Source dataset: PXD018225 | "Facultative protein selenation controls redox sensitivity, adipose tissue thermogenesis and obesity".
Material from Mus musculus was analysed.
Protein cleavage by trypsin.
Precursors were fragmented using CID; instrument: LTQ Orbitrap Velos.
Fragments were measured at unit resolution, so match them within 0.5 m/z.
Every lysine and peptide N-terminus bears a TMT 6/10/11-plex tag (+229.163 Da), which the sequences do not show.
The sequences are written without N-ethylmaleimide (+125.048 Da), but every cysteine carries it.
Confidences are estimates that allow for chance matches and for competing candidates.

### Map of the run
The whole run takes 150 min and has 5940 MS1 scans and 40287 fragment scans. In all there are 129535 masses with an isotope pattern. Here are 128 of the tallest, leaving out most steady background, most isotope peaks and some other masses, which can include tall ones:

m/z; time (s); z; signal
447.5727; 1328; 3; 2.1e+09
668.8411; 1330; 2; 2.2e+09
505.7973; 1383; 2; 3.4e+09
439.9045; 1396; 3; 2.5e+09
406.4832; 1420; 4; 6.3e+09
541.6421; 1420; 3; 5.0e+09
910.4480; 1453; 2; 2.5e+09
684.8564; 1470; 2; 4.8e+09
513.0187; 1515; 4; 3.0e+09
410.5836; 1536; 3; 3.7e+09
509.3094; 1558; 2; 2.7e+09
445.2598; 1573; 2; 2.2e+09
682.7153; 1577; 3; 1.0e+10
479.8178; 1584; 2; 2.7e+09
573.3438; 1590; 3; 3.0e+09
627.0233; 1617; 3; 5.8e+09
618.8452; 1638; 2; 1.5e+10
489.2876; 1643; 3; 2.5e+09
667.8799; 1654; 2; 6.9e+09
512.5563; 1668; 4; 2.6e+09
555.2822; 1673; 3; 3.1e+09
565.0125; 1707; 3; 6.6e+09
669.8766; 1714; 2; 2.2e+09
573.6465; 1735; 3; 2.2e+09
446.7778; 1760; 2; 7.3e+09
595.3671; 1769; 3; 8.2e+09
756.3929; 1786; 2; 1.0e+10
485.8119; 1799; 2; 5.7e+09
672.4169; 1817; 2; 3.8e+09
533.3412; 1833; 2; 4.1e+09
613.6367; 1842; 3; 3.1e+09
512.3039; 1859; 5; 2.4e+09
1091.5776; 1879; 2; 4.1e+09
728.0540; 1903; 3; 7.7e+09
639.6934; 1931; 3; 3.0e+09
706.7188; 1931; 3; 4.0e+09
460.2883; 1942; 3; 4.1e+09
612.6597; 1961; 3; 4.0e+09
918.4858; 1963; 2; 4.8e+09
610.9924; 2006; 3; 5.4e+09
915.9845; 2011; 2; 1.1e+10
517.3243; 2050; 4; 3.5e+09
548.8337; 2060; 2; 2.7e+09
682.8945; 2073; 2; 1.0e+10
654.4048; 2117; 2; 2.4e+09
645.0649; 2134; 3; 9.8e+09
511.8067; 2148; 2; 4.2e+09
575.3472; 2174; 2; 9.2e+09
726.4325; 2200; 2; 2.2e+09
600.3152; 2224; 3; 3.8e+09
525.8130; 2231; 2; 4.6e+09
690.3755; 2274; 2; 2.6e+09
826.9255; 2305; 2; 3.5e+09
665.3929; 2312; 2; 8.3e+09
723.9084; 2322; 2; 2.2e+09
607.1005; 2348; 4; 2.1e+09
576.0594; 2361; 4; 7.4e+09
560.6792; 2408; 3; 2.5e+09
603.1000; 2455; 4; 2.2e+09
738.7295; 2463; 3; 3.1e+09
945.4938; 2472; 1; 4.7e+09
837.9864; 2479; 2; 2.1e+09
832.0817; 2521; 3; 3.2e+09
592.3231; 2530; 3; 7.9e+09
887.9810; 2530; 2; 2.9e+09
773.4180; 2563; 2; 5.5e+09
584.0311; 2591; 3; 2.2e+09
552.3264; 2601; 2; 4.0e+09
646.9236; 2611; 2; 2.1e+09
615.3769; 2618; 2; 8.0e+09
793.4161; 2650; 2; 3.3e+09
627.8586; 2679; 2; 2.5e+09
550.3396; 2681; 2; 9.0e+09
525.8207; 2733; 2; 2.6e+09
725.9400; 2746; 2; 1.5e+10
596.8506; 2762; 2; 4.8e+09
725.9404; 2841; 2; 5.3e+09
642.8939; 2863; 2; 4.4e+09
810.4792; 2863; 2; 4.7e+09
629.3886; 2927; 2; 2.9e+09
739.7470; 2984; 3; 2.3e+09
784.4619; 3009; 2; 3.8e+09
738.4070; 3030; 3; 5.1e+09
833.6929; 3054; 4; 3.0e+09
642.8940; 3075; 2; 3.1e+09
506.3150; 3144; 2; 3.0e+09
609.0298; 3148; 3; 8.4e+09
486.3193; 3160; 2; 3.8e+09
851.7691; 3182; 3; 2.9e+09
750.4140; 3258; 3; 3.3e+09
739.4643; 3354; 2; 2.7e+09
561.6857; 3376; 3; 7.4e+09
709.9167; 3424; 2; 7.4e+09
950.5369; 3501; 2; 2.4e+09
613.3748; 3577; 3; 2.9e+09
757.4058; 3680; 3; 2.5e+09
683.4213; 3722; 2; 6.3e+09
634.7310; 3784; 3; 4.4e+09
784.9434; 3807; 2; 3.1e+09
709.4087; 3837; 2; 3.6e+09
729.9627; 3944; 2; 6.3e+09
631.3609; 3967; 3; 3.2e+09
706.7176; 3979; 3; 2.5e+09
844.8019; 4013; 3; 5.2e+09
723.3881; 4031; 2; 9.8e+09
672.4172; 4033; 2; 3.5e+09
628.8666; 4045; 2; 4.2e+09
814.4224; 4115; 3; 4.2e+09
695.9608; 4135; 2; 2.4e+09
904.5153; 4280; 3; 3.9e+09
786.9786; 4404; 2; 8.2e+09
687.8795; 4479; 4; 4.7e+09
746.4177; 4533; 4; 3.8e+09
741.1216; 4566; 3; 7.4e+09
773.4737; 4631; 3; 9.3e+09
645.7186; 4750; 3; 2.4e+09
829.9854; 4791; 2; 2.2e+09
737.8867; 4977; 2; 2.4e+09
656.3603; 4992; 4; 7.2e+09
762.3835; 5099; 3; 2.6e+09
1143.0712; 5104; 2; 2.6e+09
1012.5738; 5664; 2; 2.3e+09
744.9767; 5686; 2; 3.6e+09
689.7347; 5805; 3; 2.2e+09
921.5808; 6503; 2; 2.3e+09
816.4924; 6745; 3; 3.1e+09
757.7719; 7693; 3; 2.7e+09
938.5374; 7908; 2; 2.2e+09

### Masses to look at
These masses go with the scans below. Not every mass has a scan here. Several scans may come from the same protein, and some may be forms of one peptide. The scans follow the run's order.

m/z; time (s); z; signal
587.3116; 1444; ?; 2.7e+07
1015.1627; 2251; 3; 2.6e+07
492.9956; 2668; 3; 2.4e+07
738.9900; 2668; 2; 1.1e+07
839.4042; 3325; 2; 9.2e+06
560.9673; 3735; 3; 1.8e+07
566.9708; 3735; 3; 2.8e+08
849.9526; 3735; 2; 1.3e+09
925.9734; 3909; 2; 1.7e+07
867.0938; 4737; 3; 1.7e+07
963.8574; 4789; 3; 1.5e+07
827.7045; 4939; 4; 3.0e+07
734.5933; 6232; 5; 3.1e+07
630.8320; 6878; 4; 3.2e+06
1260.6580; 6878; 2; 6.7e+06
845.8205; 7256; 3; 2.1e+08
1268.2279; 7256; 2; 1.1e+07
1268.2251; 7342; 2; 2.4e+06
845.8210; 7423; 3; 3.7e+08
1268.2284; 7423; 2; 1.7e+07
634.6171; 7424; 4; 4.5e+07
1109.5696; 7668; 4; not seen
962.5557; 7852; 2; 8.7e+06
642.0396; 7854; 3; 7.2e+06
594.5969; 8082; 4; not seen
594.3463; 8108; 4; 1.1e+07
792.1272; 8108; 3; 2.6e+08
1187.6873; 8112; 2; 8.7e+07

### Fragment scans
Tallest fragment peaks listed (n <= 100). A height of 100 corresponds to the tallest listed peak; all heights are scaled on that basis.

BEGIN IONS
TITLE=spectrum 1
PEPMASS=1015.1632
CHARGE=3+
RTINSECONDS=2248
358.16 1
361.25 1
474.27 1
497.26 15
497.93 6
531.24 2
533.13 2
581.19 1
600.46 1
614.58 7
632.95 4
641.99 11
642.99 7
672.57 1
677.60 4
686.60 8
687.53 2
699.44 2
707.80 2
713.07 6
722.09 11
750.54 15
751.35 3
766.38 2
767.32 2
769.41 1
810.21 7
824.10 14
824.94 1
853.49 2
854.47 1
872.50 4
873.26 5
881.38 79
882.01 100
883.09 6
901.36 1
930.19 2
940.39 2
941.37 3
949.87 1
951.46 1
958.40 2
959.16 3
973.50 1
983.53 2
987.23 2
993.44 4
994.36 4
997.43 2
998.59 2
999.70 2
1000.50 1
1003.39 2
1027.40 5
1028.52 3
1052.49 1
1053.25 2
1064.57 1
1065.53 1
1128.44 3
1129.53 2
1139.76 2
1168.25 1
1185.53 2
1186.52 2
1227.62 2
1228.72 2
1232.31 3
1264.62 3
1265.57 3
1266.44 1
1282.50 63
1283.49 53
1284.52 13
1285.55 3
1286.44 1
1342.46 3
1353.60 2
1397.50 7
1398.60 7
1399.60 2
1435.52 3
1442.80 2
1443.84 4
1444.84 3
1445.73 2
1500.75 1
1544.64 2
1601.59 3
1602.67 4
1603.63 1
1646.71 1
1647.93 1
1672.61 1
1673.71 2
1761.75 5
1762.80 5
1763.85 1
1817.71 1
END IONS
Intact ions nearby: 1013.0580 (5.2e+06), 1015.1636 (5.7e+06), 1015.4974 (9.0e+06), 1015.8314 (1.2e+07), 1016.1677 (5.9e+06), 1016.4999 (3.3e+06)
Leading candidate: KQYDAYGSAGFDPGTSSSGQGYWR
Match confidence: almost certain, 99%
Source protein: DnaJ homolog subfamily A member 3, mitochondrial (Dnaja3, Q99M87)
Fragment annotation: 497.26 b4++; 641.99 y12++; 686.60 b8++; 722.09 b9++; 750.54 b10++; 824.10 b11++; 872.50 b12-H2O++; 881.38 b12++; 940.39 y8+; 993.44 b4+; 1027.40 y9+; 1028.52 y9+ isotope; 1128.44 y10+; 1129.53 y10+ isotope; 1227.62 b6+; 1228.72 b6+ isotope; 1282.50 y12+; 1283.49 y12+ isotope; 1353.60 b8-H2O+; 1397.50 y13+; 1398.60 y13+ isotope; 1544.64 y14+; 1601.59 y15+; 1672.61 y16+; 1673.71 y16+ isotope; 1761.75 b12+; 1762.80 b12+ isotope

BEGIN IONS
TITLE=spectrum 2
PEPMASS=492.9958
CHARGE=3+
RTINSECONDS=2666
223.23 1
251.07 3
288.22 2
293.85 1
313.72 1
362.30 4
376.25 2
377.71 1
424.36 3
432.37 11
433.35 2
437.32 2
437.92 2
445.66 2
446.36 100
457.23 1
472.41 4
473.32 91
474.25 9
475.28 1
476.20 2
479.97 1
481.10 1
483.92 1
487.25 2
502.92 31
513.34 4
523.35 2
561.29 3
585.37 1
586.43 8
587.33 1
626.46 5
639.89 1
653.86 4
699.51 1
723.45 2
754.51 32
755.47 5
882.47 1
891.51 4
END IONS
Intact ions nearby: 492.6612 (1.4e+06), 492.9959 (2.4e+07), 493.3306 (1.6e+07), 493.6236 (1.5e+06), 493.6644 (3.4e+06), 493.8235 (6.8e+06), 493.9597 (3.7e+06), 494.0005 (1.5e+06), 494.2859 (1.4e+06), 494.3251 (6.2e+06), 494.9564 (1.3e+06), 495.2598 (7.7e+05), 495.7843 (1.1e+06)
Leading candidate: IGLIQHLPK
Match confidence: almost certain, 99%
Source protein: RING finger protein 11 (Rnf11, Q9QYK7)
Fragment annotation: 362.30 y4++; 376.25 y1+; 437.32 b6-H2O++; 446.36 b6++; 473.32 y2+; 474.25 y2+ isotope; 502.92 b7++; 513.34 b3+; 586.43 y3+; 587.33 y3+ isotope; 626.46 b4+; 723.45 y4+; 754.51 b5+; 755.47 b5+ isotope; 891.51 b6+

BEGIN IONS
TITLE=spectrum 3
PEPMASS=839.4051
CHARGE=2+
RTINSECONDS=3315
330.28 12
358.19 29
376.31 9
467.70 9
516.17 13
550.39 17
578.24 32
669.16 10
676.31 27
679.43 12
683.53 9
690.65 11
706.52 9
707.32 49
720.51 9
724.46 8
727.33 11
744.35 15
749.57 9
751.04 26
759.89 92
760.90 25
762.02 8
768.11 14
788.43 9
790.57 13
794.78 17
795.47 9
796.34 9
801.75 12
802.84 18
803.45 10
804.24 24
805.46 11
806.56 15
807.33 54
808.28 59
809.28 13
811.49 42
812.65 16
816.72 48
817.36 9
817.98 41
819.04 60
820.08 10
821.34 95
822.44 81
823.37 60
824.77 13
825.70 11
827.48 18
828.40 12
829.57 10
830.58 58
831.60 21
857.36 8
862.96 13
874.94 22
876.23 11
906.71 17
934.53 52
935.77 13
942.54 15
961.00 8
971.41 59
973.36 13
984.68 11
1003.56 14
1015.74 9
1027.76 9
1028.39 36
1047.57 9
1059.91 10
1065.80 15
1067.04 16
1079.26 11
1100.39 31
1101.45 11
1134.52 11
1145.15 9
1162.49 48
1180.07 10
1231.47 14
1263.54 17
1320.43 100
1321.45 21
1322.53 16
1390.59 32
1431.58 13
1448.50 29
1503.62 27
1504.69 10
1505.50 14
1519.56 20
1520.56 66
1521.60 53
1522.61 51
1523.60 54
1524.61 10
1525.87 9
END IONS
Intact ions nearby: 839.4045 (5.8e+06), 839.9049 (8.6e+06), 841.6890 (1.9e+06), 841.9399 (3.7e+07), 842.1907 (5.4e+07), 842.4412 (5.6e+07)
Leading candidate: QGYENLCCLR
Match confidence: almost certain, 99%
Source protein: Protein BUD31 homolog (Bud31, Q6PGH1)
Fragment annotation: 330.28 a1+; 358.19 b1+; 516.17 y3+; 578.24 b3+; 707.32 b4+; 744.35 y4+; 803.45 b5-H2O+; 821.34 b5+; 830.58 precursor-H2O++; 857.36 y5+; 934.53 b6+; 971.41 y6+; 1100.39 y7+; 1101.45 y7+ isotope; 1134.52 a7+; 1162.49 b7+; 1263.54 y8+; 1320.43 y9+; 1321.45 y9+ isotope; 1390.59 b8+; 1503.62 b9+; 1504.69 b9+ isotope

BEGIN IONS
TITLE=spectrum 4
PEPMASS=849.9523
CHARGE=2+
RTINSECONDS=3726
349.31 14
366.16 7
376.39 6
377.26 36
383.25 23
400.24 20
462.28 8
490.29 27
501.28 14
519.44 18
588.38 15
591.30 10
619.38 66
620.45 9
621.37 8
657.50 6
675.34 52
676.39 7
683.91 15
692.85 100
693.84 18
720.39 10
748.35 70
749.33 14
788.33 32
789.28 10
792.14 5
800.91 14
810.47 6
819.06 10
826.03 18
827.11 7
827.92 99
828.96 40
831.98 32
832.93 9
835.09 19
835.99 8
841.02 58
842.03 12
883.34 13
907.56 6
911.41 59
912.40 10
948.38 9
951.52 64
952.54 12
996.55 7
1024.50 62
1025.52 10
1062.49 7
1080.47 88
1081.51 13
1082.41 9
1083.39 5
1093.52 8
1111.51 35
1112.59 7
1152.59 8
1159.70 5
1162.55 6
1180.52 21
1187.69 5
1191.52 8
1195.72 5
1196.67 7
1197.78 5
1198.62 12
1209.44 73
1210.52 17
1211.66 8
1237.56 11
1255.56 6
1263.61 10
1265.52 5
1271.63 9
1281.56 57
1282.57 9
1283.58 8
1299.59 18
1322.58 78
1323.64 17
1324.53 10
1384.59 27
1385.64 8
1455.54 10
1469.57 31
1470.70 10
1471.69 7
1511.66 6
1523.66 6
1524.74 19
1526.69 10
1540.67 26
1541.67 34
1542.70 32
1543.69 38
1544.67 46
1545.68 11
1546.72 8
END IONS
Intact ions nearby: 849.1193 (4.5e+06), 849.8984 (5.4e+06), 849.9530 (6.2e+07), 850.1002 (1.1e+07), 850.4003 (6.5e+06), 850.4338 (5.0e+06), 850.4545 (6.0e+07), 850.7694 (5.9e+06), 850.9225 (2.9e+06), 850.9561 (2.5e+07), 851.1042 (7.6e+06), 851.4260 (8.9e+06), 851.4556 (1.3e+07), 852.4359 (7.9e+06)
Leading candidate: FLEEYLSSTPQR
Match confidence: almost certain, 99%
Source protein: Dolichyl-diphosphooligosaccharide--protein glycosyltransferase subunit DAD1 (Dad1, P61804)
Fragment annotation: 349.31 a1+; 377.26 b1+; 383.25 y3-NH3+; 400.24 y3+; 462.28 a2+; 490.29 b2+; 501.28 y4+; 588.38 y5+; 591.30 a3+; 619.38 b3+; 620.45 b3+ isotope; 675.34 y6+; 676.39 y6+ isotope; 720.39 a4+; 748.35 b4+; 749.33 b4+ isotope; 788.33 y7+; 789.28 y7+ isotope; 841.02 precursor-H2O++; 883.34 a5+; 911.41 b5+; 912.40 b5+ isotope; 951.52 y8+; 952.54 y8+ isotope; 996.55 a6+; 1024.50 b6+; 1025.52 b6+ isotope; 1062.49 y9-H2O+; 1080.47 y9+; 1081.51 y9+ isotope; 1093.52 b7-H2O+; 1111.51 b7+; 1112.59 b7+ isotope; 1180.52 b8-H2O+; 1191.52 y10-H2O+; 1198.62 b8+; 1209.44 y10+; 1210.52 y10+ isotope; 1271.63 a9+; 1281.56 b9-H2O+; 1282.57 b9-H2O+ isotope; 1299.59 b9+; 1322.58 y11+; 1323.64 y11+ isotope; 1524.74 b11+

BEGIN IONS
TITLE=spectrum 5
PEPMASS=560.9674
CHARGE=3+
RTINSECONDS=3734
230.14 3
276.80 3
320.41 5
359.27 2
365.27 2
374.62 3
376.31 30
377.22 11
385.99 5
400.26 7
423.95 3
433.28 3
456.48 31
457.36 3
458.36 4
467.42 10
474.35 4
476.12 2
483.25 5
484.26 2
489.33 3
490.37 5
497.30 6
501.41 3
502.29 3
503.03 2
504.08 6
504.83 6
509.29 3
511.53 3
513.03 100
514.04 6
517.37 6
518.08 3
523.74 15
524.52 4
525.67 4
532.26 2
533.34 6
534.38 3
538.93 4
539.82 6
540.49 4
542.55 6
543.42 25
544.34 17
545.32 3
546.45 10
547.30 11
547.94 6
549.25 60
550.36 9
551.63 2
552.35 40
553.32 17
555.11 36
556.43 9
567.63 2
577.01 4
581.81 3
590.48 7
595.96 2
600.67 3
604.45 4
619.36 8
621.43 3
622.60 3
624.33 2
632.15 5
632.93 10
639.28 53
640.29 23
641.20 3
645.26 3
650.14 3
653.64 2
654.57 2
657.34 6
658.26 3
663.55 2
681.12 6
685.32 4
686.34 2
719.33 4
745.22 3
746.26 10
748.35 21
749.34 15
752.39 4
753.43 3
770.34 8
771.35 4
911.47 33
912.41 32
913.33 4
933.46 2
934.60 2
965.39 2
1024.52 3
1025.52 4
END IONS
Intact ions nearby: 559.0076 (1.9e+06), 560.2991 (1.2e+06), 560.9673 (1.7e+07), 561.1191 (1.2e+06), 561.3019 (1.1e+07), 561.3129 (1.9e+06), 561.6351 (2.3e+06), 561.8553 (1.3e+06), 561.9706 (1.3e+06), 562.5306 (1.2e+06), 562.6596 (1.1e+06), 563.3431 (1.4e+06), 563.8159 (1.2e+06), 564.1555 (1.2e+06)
Compared with scan 4, the neutral mass is about 18.01 Da lighter. Recurring here: that scan's b2+, b3+, b4+, b5+, b6+, y3+ and y4+. Moved by the same mass: that scan's y6+ to 657.34, y7+ to 770.34, y8+ to 933.46.
Leading candidate: FLEEYLSS[Dehydrated]TPQR
Match confidence: more likely than not, 65%
Could also be: FLEEYLS[Dehydrated]STPQR [less likely, 15%]; FLEEYLSST[Dehydrated]PQR [less likely, 5%]
The peaks do not settle the modification site.
Source protein: Dolichyl-diphosphooligosaccharide--protein glycosyltransferase subunit DAD1 (Dad1, P61804)
Fragment annotation, assuming the first: 400.26 y3+; 456.48 b5++; 467.42 y8++; 490.37 b2+; 501.41 y4+; 513.03 b6++; 547.30 b7-H2O++; 555.11 precursor-H2O+++; 556.43 b7++; 619.36 b3+; 657.34 y6+; 658.26 y6+ isotope; 748.35 b4+; 770.34 y7+; 771.35 y7+ isotope; 911.47 b5+; 933.46 y8+; 1024.52 b6+

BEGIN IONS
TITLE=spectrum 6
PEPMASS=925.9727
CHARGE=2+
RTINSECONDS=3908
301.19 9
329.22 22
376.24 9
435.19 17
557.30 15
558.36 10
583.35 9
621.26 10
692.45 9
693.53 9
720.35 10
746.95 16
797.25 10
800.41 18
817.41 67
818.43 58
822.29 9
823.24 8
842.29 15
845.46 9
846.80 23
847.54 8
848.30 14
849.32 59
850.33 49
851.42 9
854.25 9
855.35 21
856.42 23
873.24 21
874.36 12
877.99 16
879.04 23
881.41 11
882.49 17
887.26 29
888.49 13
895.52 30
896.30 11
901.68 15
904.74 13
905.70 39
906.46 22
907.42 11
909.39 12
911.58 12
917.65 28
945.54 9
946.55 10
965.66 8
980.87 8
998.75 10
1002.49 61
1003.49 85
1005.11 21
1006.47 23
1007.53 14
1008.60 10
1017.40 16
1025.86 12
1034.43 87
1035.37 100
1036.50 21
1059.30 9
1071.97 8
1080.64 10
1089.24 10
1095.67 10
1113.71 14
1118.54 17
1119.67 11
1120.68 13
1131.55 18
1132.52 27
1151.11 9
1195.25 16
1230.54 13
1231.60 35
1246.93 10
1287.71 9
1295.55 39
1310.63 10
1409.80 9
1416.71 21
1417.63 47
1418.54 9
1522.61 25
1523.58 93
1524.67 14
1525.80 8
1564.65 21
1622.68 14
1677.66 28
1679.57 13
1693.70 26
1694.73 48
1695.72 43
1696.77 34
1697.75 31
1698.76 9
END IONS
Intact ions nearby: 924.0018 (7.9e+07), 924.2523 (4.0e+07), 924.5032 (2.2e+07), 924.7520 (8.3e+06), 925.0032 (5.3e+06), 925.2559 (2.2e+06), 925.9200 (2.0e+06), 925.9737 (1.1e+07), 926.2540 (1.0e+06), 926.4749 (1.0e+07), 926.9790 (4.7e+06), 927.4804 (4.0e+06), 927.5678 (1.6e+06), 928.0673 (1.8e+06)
Leading candidate: VCYEGQPVGEFIR
Match confidence: almost certain, 99%
Source protein: Glycerol-3-phosphate dehydrogenase [NAD(+)], cytoplasmic (Gpd1, P13707)
Fragment annotation: 301.19 a1+; 329.22 b1+; 435.19 y3+; 557.30 b2+; 621.26 y5+; 720.35 b3+ or y6+; 800.41 y7-NH3+; 817.41 y7+; 849.32 b4+; 945.54 y8+; 1002.49 y9+; 1006.47 a6+; 1017.40 b6-NH3+; 1034.43 b6+; 1131.55 y10+; 1230.54 b8+; 1287.71 b9+; 1416.71 b10+; 1522.61 y12+

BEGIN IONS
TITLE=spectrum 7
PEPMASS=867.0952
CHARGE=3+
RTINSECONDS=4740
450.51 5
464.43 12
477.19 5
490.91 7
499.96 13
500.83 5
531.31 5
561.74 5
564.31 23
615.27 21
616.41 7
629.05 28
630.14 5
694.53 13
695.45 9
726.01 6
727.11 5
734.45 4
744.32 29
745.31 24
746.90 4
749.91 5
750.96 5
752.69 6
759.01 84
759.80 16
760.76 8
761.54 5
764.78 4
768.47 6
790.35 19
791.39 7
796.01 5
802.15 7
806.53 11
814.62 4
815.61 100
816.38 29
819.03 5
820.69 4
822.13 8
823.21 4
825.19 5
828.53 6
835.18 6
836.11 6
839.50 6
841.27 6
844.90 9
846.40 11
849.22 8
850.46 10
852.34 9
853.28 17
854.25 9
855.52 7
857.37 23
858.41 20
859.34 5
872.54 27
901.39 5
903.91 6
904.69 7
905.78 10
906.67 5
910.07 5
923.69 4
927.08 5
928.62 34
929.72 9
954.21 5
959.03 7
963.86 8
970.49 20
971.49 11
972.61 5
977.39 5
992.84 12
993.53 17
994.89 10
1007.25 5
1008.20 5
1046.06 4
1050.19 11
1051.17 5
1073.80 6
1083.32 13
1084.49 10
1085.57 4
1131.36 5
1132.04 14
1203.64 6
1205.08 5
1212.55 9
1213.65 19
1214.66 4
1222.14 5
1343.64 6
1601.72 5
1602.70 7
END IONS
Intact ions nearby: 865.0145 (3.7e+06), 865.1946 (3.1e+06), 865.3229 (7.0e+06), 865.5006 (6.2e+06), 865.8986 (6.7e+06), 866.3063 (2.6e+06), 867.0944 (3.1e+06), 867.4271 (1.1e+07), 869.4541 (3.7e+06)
Leading candidate: SSTGIDHAEEMELLLENYYR
Match confidence: almost certain, 99%
Source protein: Magnesium transporter MRS2 homolog, mitochondrial (Mrs2, Q5NCE8)
Fragment annotation: 464.43 b7++; 499.96 b8++; 564.31 b9++; 615.27 y4+; 616.41 y4+ isotope; 629.05 b10++; 694.53 b11++; 744.32 y5+; 759.01 b12++; 790.35 b6+; 791.39 b6+ isotope; 806.53 b13-H2O++; 815.61 b13++; 857.37 y6+; 905.78 y14++; 928.62 b15++; 970.49 y7+; 971.49 y7+ isotope; 992.84 b16++; 1050.19 b17++; 1212.55 y9+; 1343.64 y10+; 1601.72 y12+

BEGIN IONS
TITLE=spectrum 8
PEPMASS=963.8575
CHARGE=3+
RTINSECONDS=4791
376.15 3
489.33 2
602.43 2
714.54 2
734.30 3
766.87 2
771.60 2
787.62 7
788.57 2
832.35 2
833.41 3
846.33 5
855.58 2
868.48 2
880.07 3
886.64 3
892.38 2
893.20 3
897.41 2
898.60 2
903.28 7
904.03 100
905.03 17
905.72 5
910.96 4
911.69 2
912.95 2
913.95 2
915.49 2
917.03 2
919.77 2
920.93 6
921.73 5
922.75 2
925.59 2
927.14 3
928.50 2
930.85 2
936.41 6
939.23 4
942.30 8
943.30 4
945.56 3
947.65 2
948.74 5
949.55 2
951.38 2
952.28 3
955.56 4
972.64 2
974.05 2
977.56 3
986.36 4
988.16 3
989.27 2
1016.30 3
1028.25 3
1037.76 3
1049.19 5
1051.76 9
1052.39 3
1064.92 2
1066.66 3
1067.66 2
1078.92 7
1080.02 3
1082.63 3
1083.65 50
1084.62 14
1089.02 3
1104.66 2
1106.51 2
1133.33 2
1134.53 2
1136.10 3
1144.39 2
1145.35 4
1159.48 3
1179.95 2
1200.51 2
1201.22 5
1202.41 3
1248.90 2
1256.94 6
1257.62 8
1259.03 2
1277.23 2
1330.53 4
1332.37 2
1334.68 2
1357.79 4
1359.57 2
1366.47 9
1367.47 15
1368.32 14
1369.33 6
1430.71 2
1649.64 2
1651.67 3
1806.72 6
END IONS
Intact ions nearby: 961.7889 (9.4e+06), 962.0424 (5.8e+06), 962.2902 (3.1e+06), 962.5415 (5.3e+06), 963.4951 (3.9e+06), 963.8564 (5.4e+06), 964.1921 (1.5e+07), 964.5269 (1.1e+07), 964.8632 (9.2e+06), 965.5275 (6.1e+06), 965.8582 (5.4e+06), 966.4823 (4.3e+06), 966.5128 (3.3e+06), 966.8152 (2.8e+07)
Leading candidate: FCETTIGCKDPAQGQLLK
Match confidence: almost certain, 99%
Source protein: Glycerol-3-phosphate dehydrogenase [NAD(+)], cytoplasmic (Gpd1, P13707)
Fragment annotation: 376.15 y1+; 602.43 y3+; 734.30 b3+; 787.62 y5+; 788.57 y5+ isotope; 904.03 b10++; 915.49 y6+; 920.93 y12++; 936.41 b5+; 977.56 y13++; 988.16 b12++; 1028.25 y14++; 1051.76 b13++; 1066.66 y8-NH3+; 1067.66 y8-NH3+ isotope; 1083.65 y8+; 1084.62 y8+ isotope; 1106.51 b7+; 1201.22 b16++; 1806.72 b10+

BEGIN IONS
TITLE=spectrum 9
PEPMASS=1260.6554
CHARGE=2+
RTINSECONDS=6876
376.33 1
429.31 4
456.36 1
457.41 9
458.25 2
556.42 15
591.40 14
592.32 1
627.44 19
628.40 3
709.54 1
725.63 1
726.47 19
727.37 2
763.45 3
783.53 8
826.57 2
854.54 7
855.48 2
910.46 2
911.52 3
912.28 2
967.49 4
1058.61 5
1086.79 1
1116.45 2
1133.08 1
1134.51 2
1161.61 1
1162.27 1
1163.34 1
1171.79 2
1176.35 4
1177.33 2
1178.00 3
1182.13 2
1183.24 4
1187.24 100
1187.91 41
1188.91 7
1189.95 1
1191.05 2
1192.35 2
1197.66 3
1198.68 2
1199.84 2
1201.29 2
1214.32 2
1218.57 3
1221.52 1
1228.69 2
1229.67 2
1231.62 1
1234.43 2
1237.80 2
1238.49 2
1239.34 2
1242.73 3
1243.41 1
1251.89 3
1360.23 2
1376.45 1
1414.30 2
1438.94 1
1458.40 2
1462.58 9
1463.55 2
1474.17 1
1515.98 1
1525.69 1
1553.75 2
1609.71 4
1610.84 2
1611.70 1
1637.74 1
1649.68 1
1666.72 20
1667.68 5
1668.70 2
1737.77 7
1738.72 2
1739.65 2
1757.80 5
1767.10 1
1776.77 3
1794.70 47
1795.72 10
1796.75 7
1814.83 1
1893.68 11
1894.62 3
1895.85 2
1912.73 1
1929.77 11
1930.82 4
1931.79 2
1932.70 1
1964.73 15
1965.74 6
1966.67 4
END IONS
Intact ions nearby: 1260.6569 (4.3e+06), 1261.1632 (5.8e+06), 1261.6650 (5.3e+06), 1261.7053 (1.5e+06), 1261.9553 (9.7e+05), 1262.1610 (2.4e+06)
Leading candidate: NIVAVGAGFCD[Dehydrated]GLGFGDNTK
Match confidence: highly likely, 85%
Source protein: Glycerol-3-phosphate dehydrogenase [NAD(+)], cytoplasmic (Gpd1, P13707)
Fragment annotation: 429.31 a2+; 457.41 b2+; 458.25 b2+ isotope; 556.42 b3+; 591.40 y3+; 592.32 y3+ isotope; 627.44 b4+; 628.40 b4+ isotope; 726.47 b5+; 727.37 b5+ isotope; 763.45 y5+; 783.53 b6+; 854.54 b7+; 855.48 b7+ isotope; 910.46 y6+; 911.52 b8+; 967.49 y7+; 1058.61 b9+; 1462.58 y11+; 1463.55 y11+ isotope; 1553.75 b13+; 1609.71 y12+; 1666.72 y13+; 1667.68 y13+ isotope; 1737.77 y14+; 1738.72 y14+ isotope; 1757.80 b15+; 1776.77 y15-H2O+; 1794.70 y15+; 1795.72 y15+ isotope; 1893.68 y16+; 1894.62 y16+ isotope; 1929.77 b17+; 1930.82 b17+ isotope; 1964.73 y17+; 1965.74 y17+ isotope

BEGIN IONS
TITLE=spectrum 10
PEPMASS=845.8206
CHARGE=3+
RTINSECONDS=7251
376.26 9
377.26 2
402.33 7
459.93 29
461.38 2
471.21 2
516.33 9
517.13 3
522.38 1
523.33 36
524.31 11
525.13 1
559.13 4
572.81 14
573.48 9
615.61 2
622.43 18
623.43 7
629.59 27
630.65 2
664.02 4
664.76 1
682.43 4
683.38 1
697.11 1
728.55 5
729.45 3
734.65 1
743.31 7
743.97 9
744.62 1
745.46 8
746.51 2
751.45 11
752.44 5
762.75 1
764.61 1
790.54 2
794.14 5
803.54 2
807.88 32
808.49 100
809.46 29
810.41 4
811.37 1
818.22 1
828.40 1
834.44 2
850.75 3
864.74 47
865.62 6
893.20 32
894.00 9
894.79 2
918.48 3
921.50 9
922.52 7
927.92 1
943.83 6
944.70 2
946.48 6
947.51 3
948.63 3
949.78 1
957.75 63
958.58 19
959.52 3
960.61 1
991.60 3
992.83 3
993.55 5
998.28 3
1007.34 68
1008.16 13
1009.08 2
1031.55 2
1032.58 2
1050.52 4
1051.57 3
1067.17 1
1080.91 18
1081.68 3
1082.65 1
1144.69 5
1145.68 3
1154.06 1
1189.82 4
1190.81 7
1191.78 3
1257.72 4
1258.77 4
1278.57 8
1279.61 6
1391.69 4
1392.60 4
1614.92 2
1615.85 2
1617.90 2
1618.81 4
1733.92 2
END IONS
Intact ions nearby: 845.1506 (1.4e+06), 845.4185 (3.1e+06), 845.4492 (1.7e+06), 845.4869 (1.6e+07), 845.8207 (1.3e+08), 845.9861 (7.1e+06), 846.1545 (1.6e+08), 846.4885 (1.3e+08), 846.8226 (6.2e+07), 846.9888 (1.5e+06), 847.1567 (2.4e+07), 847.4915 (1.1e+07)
Leading candidate: TKDDIIICEIGEVFK
Match confidence: almost certain, 99%
Source protein: Sorting and assembly machinery component 50 homolog (Samm50, Q8BGH2)
Fragment annotation: 376.26 y1+; 377.26 y1+ isotope; 402.33 b3++; 459.93 b4++; 516.33 b5++; 523.33 y2+; 524.31 y2+ isotope; 572.81 b6++; 622.43 y3+; 623.43 y3+ isotope; 629.59 b7++; 751.45 y4+; 752.44 y4+ isotope; 790.54 y5-H2O+; 803.54 b3+; 807.88 b9++; 808.49 y5+; 864.74 b10++; 893.20 b11++; 918.48 b4+; 921.50 y6+; 922.52 y6+ isotope; 957.75 b12++; 1007.34 b13++; 1050.52 y7+; 1051.57 y7+ isotope; 1080.91 b14++; 1144.69 b6+; 1145.68 b6+ isotope; 1257.72 b7+; 1278.57 y8+; 1279.61 y8+ isotope; 1391.69 y9+; 1392.60 y9+ isotope; 1617.90 y11+

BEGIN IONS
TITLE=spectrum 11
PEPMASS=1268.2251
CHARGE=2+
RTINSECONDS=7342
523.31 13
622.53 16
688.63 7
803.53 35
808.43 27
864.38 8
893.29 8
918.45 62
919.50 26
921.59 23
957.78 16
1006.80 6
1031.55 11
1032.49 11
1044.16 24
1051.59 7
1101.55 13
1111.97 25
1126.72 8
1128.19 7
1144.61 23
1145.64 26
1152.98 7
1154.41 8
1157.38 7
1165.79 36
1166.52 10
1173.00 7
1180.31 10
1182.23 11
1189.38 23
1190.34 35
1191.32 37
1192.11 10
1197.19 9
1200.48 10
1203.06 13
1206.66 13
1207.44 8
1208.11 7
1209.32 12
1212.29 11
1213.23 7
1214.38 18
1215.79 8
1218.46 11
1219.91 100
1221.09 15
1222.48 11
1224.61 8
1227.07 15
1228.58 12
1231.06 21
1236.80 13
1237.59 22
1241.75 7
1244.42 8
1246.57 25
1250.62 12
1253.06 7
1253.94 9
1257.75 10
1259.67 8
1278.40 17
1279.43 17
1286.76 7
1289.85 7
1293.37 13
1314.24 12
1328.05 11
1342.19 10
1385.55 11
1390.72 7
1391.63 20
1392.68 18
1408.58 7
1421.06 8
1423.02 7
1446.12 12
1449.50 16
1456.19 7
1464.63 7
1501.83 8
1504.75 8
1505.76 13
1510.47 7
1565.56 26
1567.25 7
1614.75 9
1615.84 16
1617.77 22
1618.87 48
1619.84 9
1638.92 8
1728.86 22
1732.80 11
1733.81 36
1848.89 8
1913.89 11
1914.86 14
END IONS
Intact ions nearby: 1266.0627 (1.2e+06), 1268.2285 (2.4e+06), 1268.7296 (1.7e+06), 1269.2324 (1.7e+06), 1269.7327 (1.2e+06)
Same neutral mass as scan 10, at another charge, but 2 min later. Recurring here: that scan's b6+, b7+, b10++, y2+, y5+, y6+, y9+ and y11+.
Leading candidate: TKDDIIICEIGEVFK
Match confidence: almost certain, 99%
Source protein: Sorting and assembly machinery component 50 homolog (Samm50, Q8BGH2)
Fragment annotation: 523.31 y2+; 803.53 b3+; 808.43 y5+; 864.38 b10++; 918.45 b4+; 919.50 b4+ isotope; 921.59 y6+; 1031.55 b5+; 1126.72 b6-H2O+; 1144.61 b6+; 1257.75 b7+; 1391.63 y9+; 1392.68 y9+ isotope; 1504.75 y10+; 1614.75 b9+; 1617.77 y11+; 1732.80 y12+; 1913.89 b12+; 1914.86 b12+ isotope

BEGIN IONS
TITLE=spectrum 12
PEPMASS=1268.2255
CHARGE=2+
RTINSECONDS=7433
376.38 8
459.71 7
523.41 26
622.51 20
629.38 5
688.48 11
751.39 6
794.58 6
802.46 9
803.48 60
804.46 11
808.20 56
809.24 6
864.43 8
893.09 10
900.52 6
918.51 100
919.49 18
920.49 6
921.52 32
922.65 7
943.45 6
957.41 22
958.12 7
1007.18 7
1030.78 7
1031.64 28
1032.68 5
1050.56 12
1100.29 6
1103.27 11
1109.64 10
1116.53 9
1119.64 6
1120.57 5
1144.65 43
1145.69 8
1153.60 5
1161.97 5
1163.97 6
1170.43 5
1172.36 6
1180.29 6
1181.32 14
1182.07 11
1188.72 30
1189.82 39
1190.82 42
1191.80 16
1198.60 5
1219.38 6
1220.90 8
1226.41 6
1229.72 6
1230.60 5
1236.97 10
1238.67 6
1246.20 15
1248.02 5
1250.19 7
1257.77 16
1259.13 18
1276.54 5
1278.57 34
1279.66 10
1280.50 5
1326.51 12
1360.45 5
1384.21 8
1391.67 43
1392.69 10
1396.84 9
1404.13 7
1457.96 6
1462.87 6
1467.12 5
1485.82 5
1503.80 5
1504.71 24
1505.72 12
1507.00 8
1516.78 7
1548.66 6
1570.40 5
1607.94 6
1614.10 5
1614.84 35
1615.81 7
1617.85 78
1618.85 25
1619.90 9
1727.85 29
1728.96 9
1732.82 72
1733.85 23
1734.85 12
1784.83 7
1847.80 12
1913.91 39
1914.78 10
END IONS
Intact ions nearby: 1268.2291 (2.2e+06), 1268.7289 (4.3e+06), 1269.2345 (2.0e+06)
Same precursor as scan 11, but 2 min later. Shared peaks include that scan's b10++, b12+, y2+, y6+, y9+, y10+, y11+ and y12+.
Leading candidate: TKDDIIICEIGEVFK
Match confidence: almost certain, 99%
Source protein: Sorting and assembly machinery component 50 homolog (Samm50, Q8BGH2)
Fragment annotation: 376.38 y1+; 523.41 y2+; 622.51 y3+; 688.48 b2+; 751.39 y4+; 803.48 b3+; 804.46 b3+ isotope; 808.20 y5+ or b9++; 864.43 b10++; 893.09 b11++; 900.52 b4-H2O+; 918.51 b4+; 919.49 b4+ isotope; 921.52 y6+; 922.65 y6+ isotope; 1031.64 b5+; 1050.56 y7+; 1103.27 y14++; 1116.53 a6+; 1144.65 b6+; 1145.69 b6+ isotope; 1229.72 a7+; 1257.77 b7+; 1259.13 precursor-H2O++; 1278.57 y8+; 1279.66 y8+ isotope; 1391.67 y9+; 1392.69 y9+ isotope; 1485.82 b8+; 1504.71 y10+; 1505.72 y10+ isotope; 1614.84 b9+; 1615.81 b9+ isotope; 1617.85 y11+; 1618.85 y11+ isotope; 1727.85 b10+; 1728.96 b10+ isotope; 1732.82 y12+; 1733.85 y12+ isotope; 1784.83 b11+; 1847.80 y13+; 1913.91 b12+; 1914.78 b12+ isotope

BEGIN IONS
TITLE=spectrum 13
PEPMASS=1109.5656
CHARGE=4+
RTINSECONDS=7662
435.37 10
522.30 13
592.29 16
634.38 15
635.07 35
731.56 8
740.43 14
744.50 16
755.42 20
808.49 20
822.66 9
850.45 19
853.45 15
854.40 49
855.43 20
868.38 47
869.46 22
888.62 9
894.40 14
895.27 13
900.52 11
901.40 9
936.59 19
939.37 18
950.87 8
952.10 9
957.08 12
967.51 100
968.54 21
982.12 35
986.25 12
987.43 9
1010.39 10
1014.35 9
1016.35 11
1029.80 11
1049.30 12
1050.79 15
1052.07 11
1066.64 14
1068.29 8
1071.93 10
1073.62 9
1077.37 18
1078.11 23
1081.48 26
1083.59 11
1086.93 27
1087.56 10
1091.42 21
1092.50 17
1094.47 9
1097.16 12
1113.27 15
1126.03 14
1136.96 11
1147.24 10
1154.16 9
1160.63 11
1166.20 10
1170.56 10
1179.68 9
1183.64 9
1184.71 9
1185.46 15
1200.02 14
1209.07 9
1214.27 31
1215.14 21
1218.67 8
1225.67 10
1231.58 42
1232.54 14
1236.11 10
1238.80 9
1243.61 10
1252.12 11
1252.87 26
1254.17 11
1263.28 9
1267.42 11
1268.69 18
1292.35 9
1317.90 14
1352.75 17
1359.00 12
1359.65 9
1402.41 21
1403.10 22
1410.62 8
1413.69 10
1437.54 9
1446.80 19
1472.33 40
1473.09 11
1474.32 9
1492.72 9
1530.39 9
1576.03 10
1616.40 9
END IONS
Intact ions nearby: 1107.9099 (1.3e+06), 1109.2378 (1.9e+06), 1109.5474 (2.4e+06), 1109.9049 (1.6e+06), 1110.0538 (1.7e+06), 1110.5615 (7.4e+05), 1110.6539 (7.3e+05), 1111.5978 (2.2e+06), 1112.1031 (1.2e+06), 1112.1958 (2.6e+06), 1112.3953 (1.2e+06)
Leading candidate: no peptide assigned

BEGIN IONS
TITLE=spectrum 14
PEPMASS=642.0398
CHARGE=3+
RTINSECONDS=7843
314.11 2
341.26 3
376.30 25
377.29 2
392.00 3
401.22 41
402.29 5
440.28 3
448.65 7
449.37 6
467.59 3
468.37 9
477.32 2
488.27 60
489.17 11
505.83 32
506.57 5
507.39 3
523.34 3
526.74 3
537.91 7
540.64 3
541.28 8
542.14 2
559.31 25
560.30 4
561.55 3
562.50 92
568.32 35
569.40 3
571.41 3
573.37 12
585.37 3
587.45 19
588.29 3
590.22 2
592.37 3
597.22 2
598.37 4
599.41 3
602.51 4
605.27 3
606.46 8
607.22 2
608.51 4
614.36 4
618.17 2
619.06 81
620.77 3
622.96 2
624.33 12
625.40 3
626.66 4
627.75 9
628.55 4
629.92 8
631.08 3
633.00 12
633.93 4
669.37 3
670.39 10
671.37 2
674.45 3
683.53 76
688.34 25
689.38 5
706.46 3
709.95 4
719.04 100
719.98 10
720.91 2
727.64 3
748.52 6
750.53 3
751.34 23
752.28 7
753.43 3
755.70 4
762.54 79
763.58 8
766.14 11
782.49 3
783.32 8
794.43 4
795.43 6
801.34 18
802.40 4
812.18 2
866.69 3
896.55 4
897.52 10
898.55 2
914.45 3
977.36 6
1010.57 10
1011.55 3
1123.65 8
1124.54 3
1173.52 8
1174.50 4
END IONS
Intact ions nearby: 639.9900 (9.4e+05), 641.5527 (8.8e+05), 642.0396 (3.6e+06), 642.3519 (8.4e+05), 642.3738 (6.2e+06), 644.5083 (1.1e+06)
Leading candidate: QTPLIDLLLEASPER
Match confidence: almost certain, 99%
Source protein: WD repeat and FYVE domain-containing protein 3 (Wdfy3, Q6VNB8)
Fragment annotation: 401.22 y3+; 402.29 y3+ isotope; 488.27 y4+; 489.17 y4+ isotope; 505.83 b7++; 541.28 y5-H2O+; 542.14 y5-H2O+ isotope; 559.31 y5+; 560.30 y5+ isotope; 562.50 b8++; 619.06 b9++; 669.37 b4+; 670.39 y6-H2O+; 683.53 b10++; 688.34 y6+; 689.38 y6+ isotope; 719.04 b11++; 762.54 b12++; 782.49 b5+; 801.34 y7+; 802.40 y7+ isotope; 897.52 b6+; 898.55 b6+ isotope; 914.45 y8+; 1010.57 b7+; 1011.55 b7+ isotope; 1123.65 b8+; 1124.54 b8+ isotope

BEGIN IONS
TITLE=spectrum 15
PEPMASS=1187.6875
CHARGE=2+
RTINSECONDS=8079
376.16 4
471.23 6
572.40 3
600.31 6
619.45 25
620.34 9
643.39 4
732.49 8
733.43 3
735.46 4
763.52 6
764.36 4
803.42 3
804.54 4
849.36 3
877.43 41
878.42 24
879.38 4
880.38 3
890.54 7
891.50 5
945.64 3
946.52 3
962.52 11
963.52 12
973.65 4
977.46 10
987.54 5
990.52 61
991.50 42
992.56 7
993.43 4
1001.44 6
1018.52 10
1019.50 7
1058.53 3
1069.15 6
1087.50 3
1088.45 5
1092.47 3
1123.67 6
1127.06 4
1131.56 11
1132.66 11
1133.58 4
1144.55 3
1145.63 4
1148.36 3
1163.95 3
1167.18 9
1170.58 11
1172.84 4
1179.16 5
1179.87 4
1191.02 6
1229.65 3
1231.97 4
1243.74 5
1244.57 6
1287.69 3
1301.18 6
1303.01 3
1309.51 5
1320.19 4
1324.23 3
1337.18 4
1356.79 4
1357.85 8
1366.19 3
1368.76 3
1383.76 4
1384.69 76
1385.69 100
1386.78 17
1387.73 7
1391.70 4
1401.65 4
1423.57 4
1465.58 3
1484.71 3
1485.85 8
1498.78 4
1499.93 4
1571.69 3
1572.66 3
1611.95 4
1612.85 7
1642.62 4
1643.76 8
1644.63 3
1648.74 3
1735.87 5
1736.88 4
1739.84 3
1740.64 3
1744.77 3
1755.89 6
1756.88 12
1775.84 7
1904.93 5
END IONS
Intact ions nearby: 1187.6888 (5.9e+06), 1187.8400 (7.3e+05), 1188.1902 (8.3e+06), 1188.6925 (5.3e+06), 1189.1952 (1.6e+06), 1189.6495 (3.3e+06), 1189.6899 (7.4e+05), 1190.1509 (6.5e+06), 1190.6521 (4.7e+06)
Leading candidate: LQEYNIPGVIQSAIGWK
Match confidence: almost certain, 99%
Source protein: Phosphatidate cytidylyltransferase 2 (Cds2, Q99L43)
Fragment annotation: 376.16 y1+; 471.23 b2+; 572.40 a3+; 600.31 b3+; 619.45 y3+; 620.34 y3+ isotope; 732.49 y4+; 733.43 y4+ isotope; 735.46 a4+; 763.52 b4+; 803.42 y5+; 849.36 a5+; 877.43 b5+; 878.42 b5+ isotope; 890.54 y6+; 891.50 y6+ isotope; 962.52 a6+; 990.52 b6+; 991.50 b6+ isotope; 1001.44 y7-NH3+; 1018.52 y7+; 1019.50 y7+ isotope; 1087.50 b7+; 1131.56 y8+; 1144.55 b8+; 1243.74 b9+; 1287.69 y10+; 1356.79 b10+; 1384.69 y11+; 1484.71 b11+; 1611.95 y13+; 1755.89 b14+; 1756.88 y14-H2O+

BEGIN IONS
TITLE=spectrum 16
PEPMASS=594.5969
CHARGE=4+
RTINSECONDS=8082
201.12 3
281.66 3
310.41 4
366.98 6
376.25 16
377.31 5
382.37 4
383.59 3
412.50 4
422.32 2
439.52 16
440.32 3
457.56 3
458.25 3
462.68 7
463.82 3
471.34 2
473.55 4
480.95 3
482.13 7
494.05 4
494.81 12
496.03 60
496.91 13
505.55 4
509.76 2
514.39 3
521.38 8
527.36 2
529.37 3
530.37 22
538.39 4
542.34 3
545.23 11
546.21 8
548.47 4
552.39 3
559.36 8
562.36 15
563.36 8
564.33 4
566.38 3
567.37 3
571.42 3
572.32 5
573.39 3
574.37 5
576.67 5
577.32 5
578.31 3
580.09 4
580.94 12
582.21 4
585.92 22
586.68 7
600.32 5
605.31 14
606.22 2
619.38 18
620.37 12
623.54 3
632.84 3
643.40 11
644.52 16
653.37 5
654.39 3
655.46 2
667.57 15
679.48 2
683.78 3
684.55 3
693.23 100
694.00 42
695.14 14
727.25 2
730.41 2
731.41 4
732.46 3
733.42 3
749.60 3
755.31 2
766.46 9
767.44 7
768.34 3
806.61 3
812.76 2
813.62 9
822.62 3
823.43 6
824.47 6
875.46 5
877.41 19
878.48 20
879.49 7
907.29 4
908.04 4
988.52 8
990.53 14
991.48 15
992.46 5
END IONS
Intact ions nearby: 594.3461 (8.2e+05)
Leading candidate: LQEYNIPGVIQSAIGWK with an M+1 precursor
Match confidence: almost certain, 98%
Source protein: Phosphatidate cytidylyltransferase 2 (Cds2, Q99L43)
Fragment annotation: 376.25 y1+; 377.31 y1+ isotope; 471.34 b2+; 496.03 b6++; 545.23 y2-NH3+; 562.36 y2+; 566.38 y8++; 572.32 a3+; 600.32 b3+; 619.38 y3+; 644.52 y10++; 693.23 y11++; 877.41 b5+; 878.48 b14++; 990.53 b6+

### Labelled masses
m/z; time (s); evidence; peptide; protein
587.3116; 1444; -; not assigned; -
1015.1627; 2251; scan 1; KQYDAYGSAGFDPGTSSSGQGYWR; Dnaja3
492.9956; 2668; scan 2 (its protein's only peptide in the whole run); IGLIQHLPK; Rnf11 (rests on one peptide)
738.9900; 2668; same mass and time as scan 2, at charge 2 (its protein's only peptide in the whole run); IGLIQHLPK; Rnf11 (rests on one peptide)
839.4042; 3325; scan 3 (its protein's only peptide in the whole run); QGYENLCCLR; Bud31 (rests on one peptide)
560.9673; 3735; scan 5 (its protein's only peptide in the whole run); FLEEYLSS[Dehydrated]TPQR (site uncertain); Dad1 (rests on one peptide)
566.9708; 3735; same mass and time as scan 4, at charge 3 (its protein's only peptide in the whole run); FLEEYLSSTPQR; Dad1 (rests on one peptide)
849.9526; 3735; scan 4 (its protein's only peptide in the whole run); FLEEYLSSTPQR; Dad1 (rests on one peptide)
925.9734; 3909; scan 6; VCYEGQPVGEFIR; Gpd1
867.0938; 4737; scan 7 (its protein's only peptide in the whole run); SSTGIDHAEEMELLLENYYR; Mrs2 (rests on one peptide)
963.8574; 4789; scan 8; FCETTIGCKDPAQGQLLK; Gpd1
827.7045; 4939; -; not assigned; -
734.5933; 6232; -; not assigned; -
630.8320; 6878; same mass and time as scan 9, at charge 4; NIVAVGAGFCD[Dehydrated]GLGFGDNTK; Gpd1
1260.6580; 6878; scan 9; NIVAVGAGFCD[Dehydrated]GLGFGDNTK; Gpd1
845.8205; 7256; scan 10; TKDDIIICEIGEVFK; Samm50
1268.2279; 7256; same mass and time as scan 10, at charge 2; TKDDIIICEIGEVFK; Samm50
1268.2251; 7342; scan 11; TKDDIIICEIGEVFK; Samm50
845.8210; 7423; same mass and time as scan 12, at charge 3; TKDDIIICEIGEVFK; Samm50
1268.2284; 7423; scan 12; TKDDIIICEIGEVFK; Samm50
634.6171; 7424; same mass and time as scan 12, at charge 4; TKDDIIICEIGEVFK; Samm50
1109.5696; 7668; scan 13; not assigned; -
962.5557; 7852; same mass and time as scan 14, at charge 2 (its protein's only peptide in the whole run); QTPLIDLLLEASPER; Wdfy3 (rests on one peptide)
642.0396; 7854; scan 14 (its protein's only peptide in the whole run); QTPLIDLLLEASPER; Wdfy3 (rests on one peptide)
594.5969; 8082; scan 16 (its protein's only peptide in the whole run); LQEYNIPGVIQSAIGWK with an M+1 precursor; Cds2 (rests on one peptide)
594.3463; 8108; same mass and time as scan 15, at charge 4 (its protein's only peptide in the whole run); LQEYNIPGVIQSAIGWK; Cds2 (rests on one peptide)
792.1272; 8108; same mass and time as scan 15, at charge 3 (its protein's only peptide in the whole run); LQEYNIPGVIQSAIGWK; Cds2 (rests on one peptide)
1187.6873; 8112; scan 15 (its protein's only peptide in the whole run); LQEYNIPGVIQSAIGWK; Cds2 (rests on one peptide)

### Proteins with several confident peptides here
- Scans 6, 8 and 9: 3 peptides of Glycerol-3-phosphate dehydrogenase [NAD(+)], cytoplasmic (Gpd1, P13707). These scans cover residues 161-178, 205-224 and 328-340 of its 349 residues.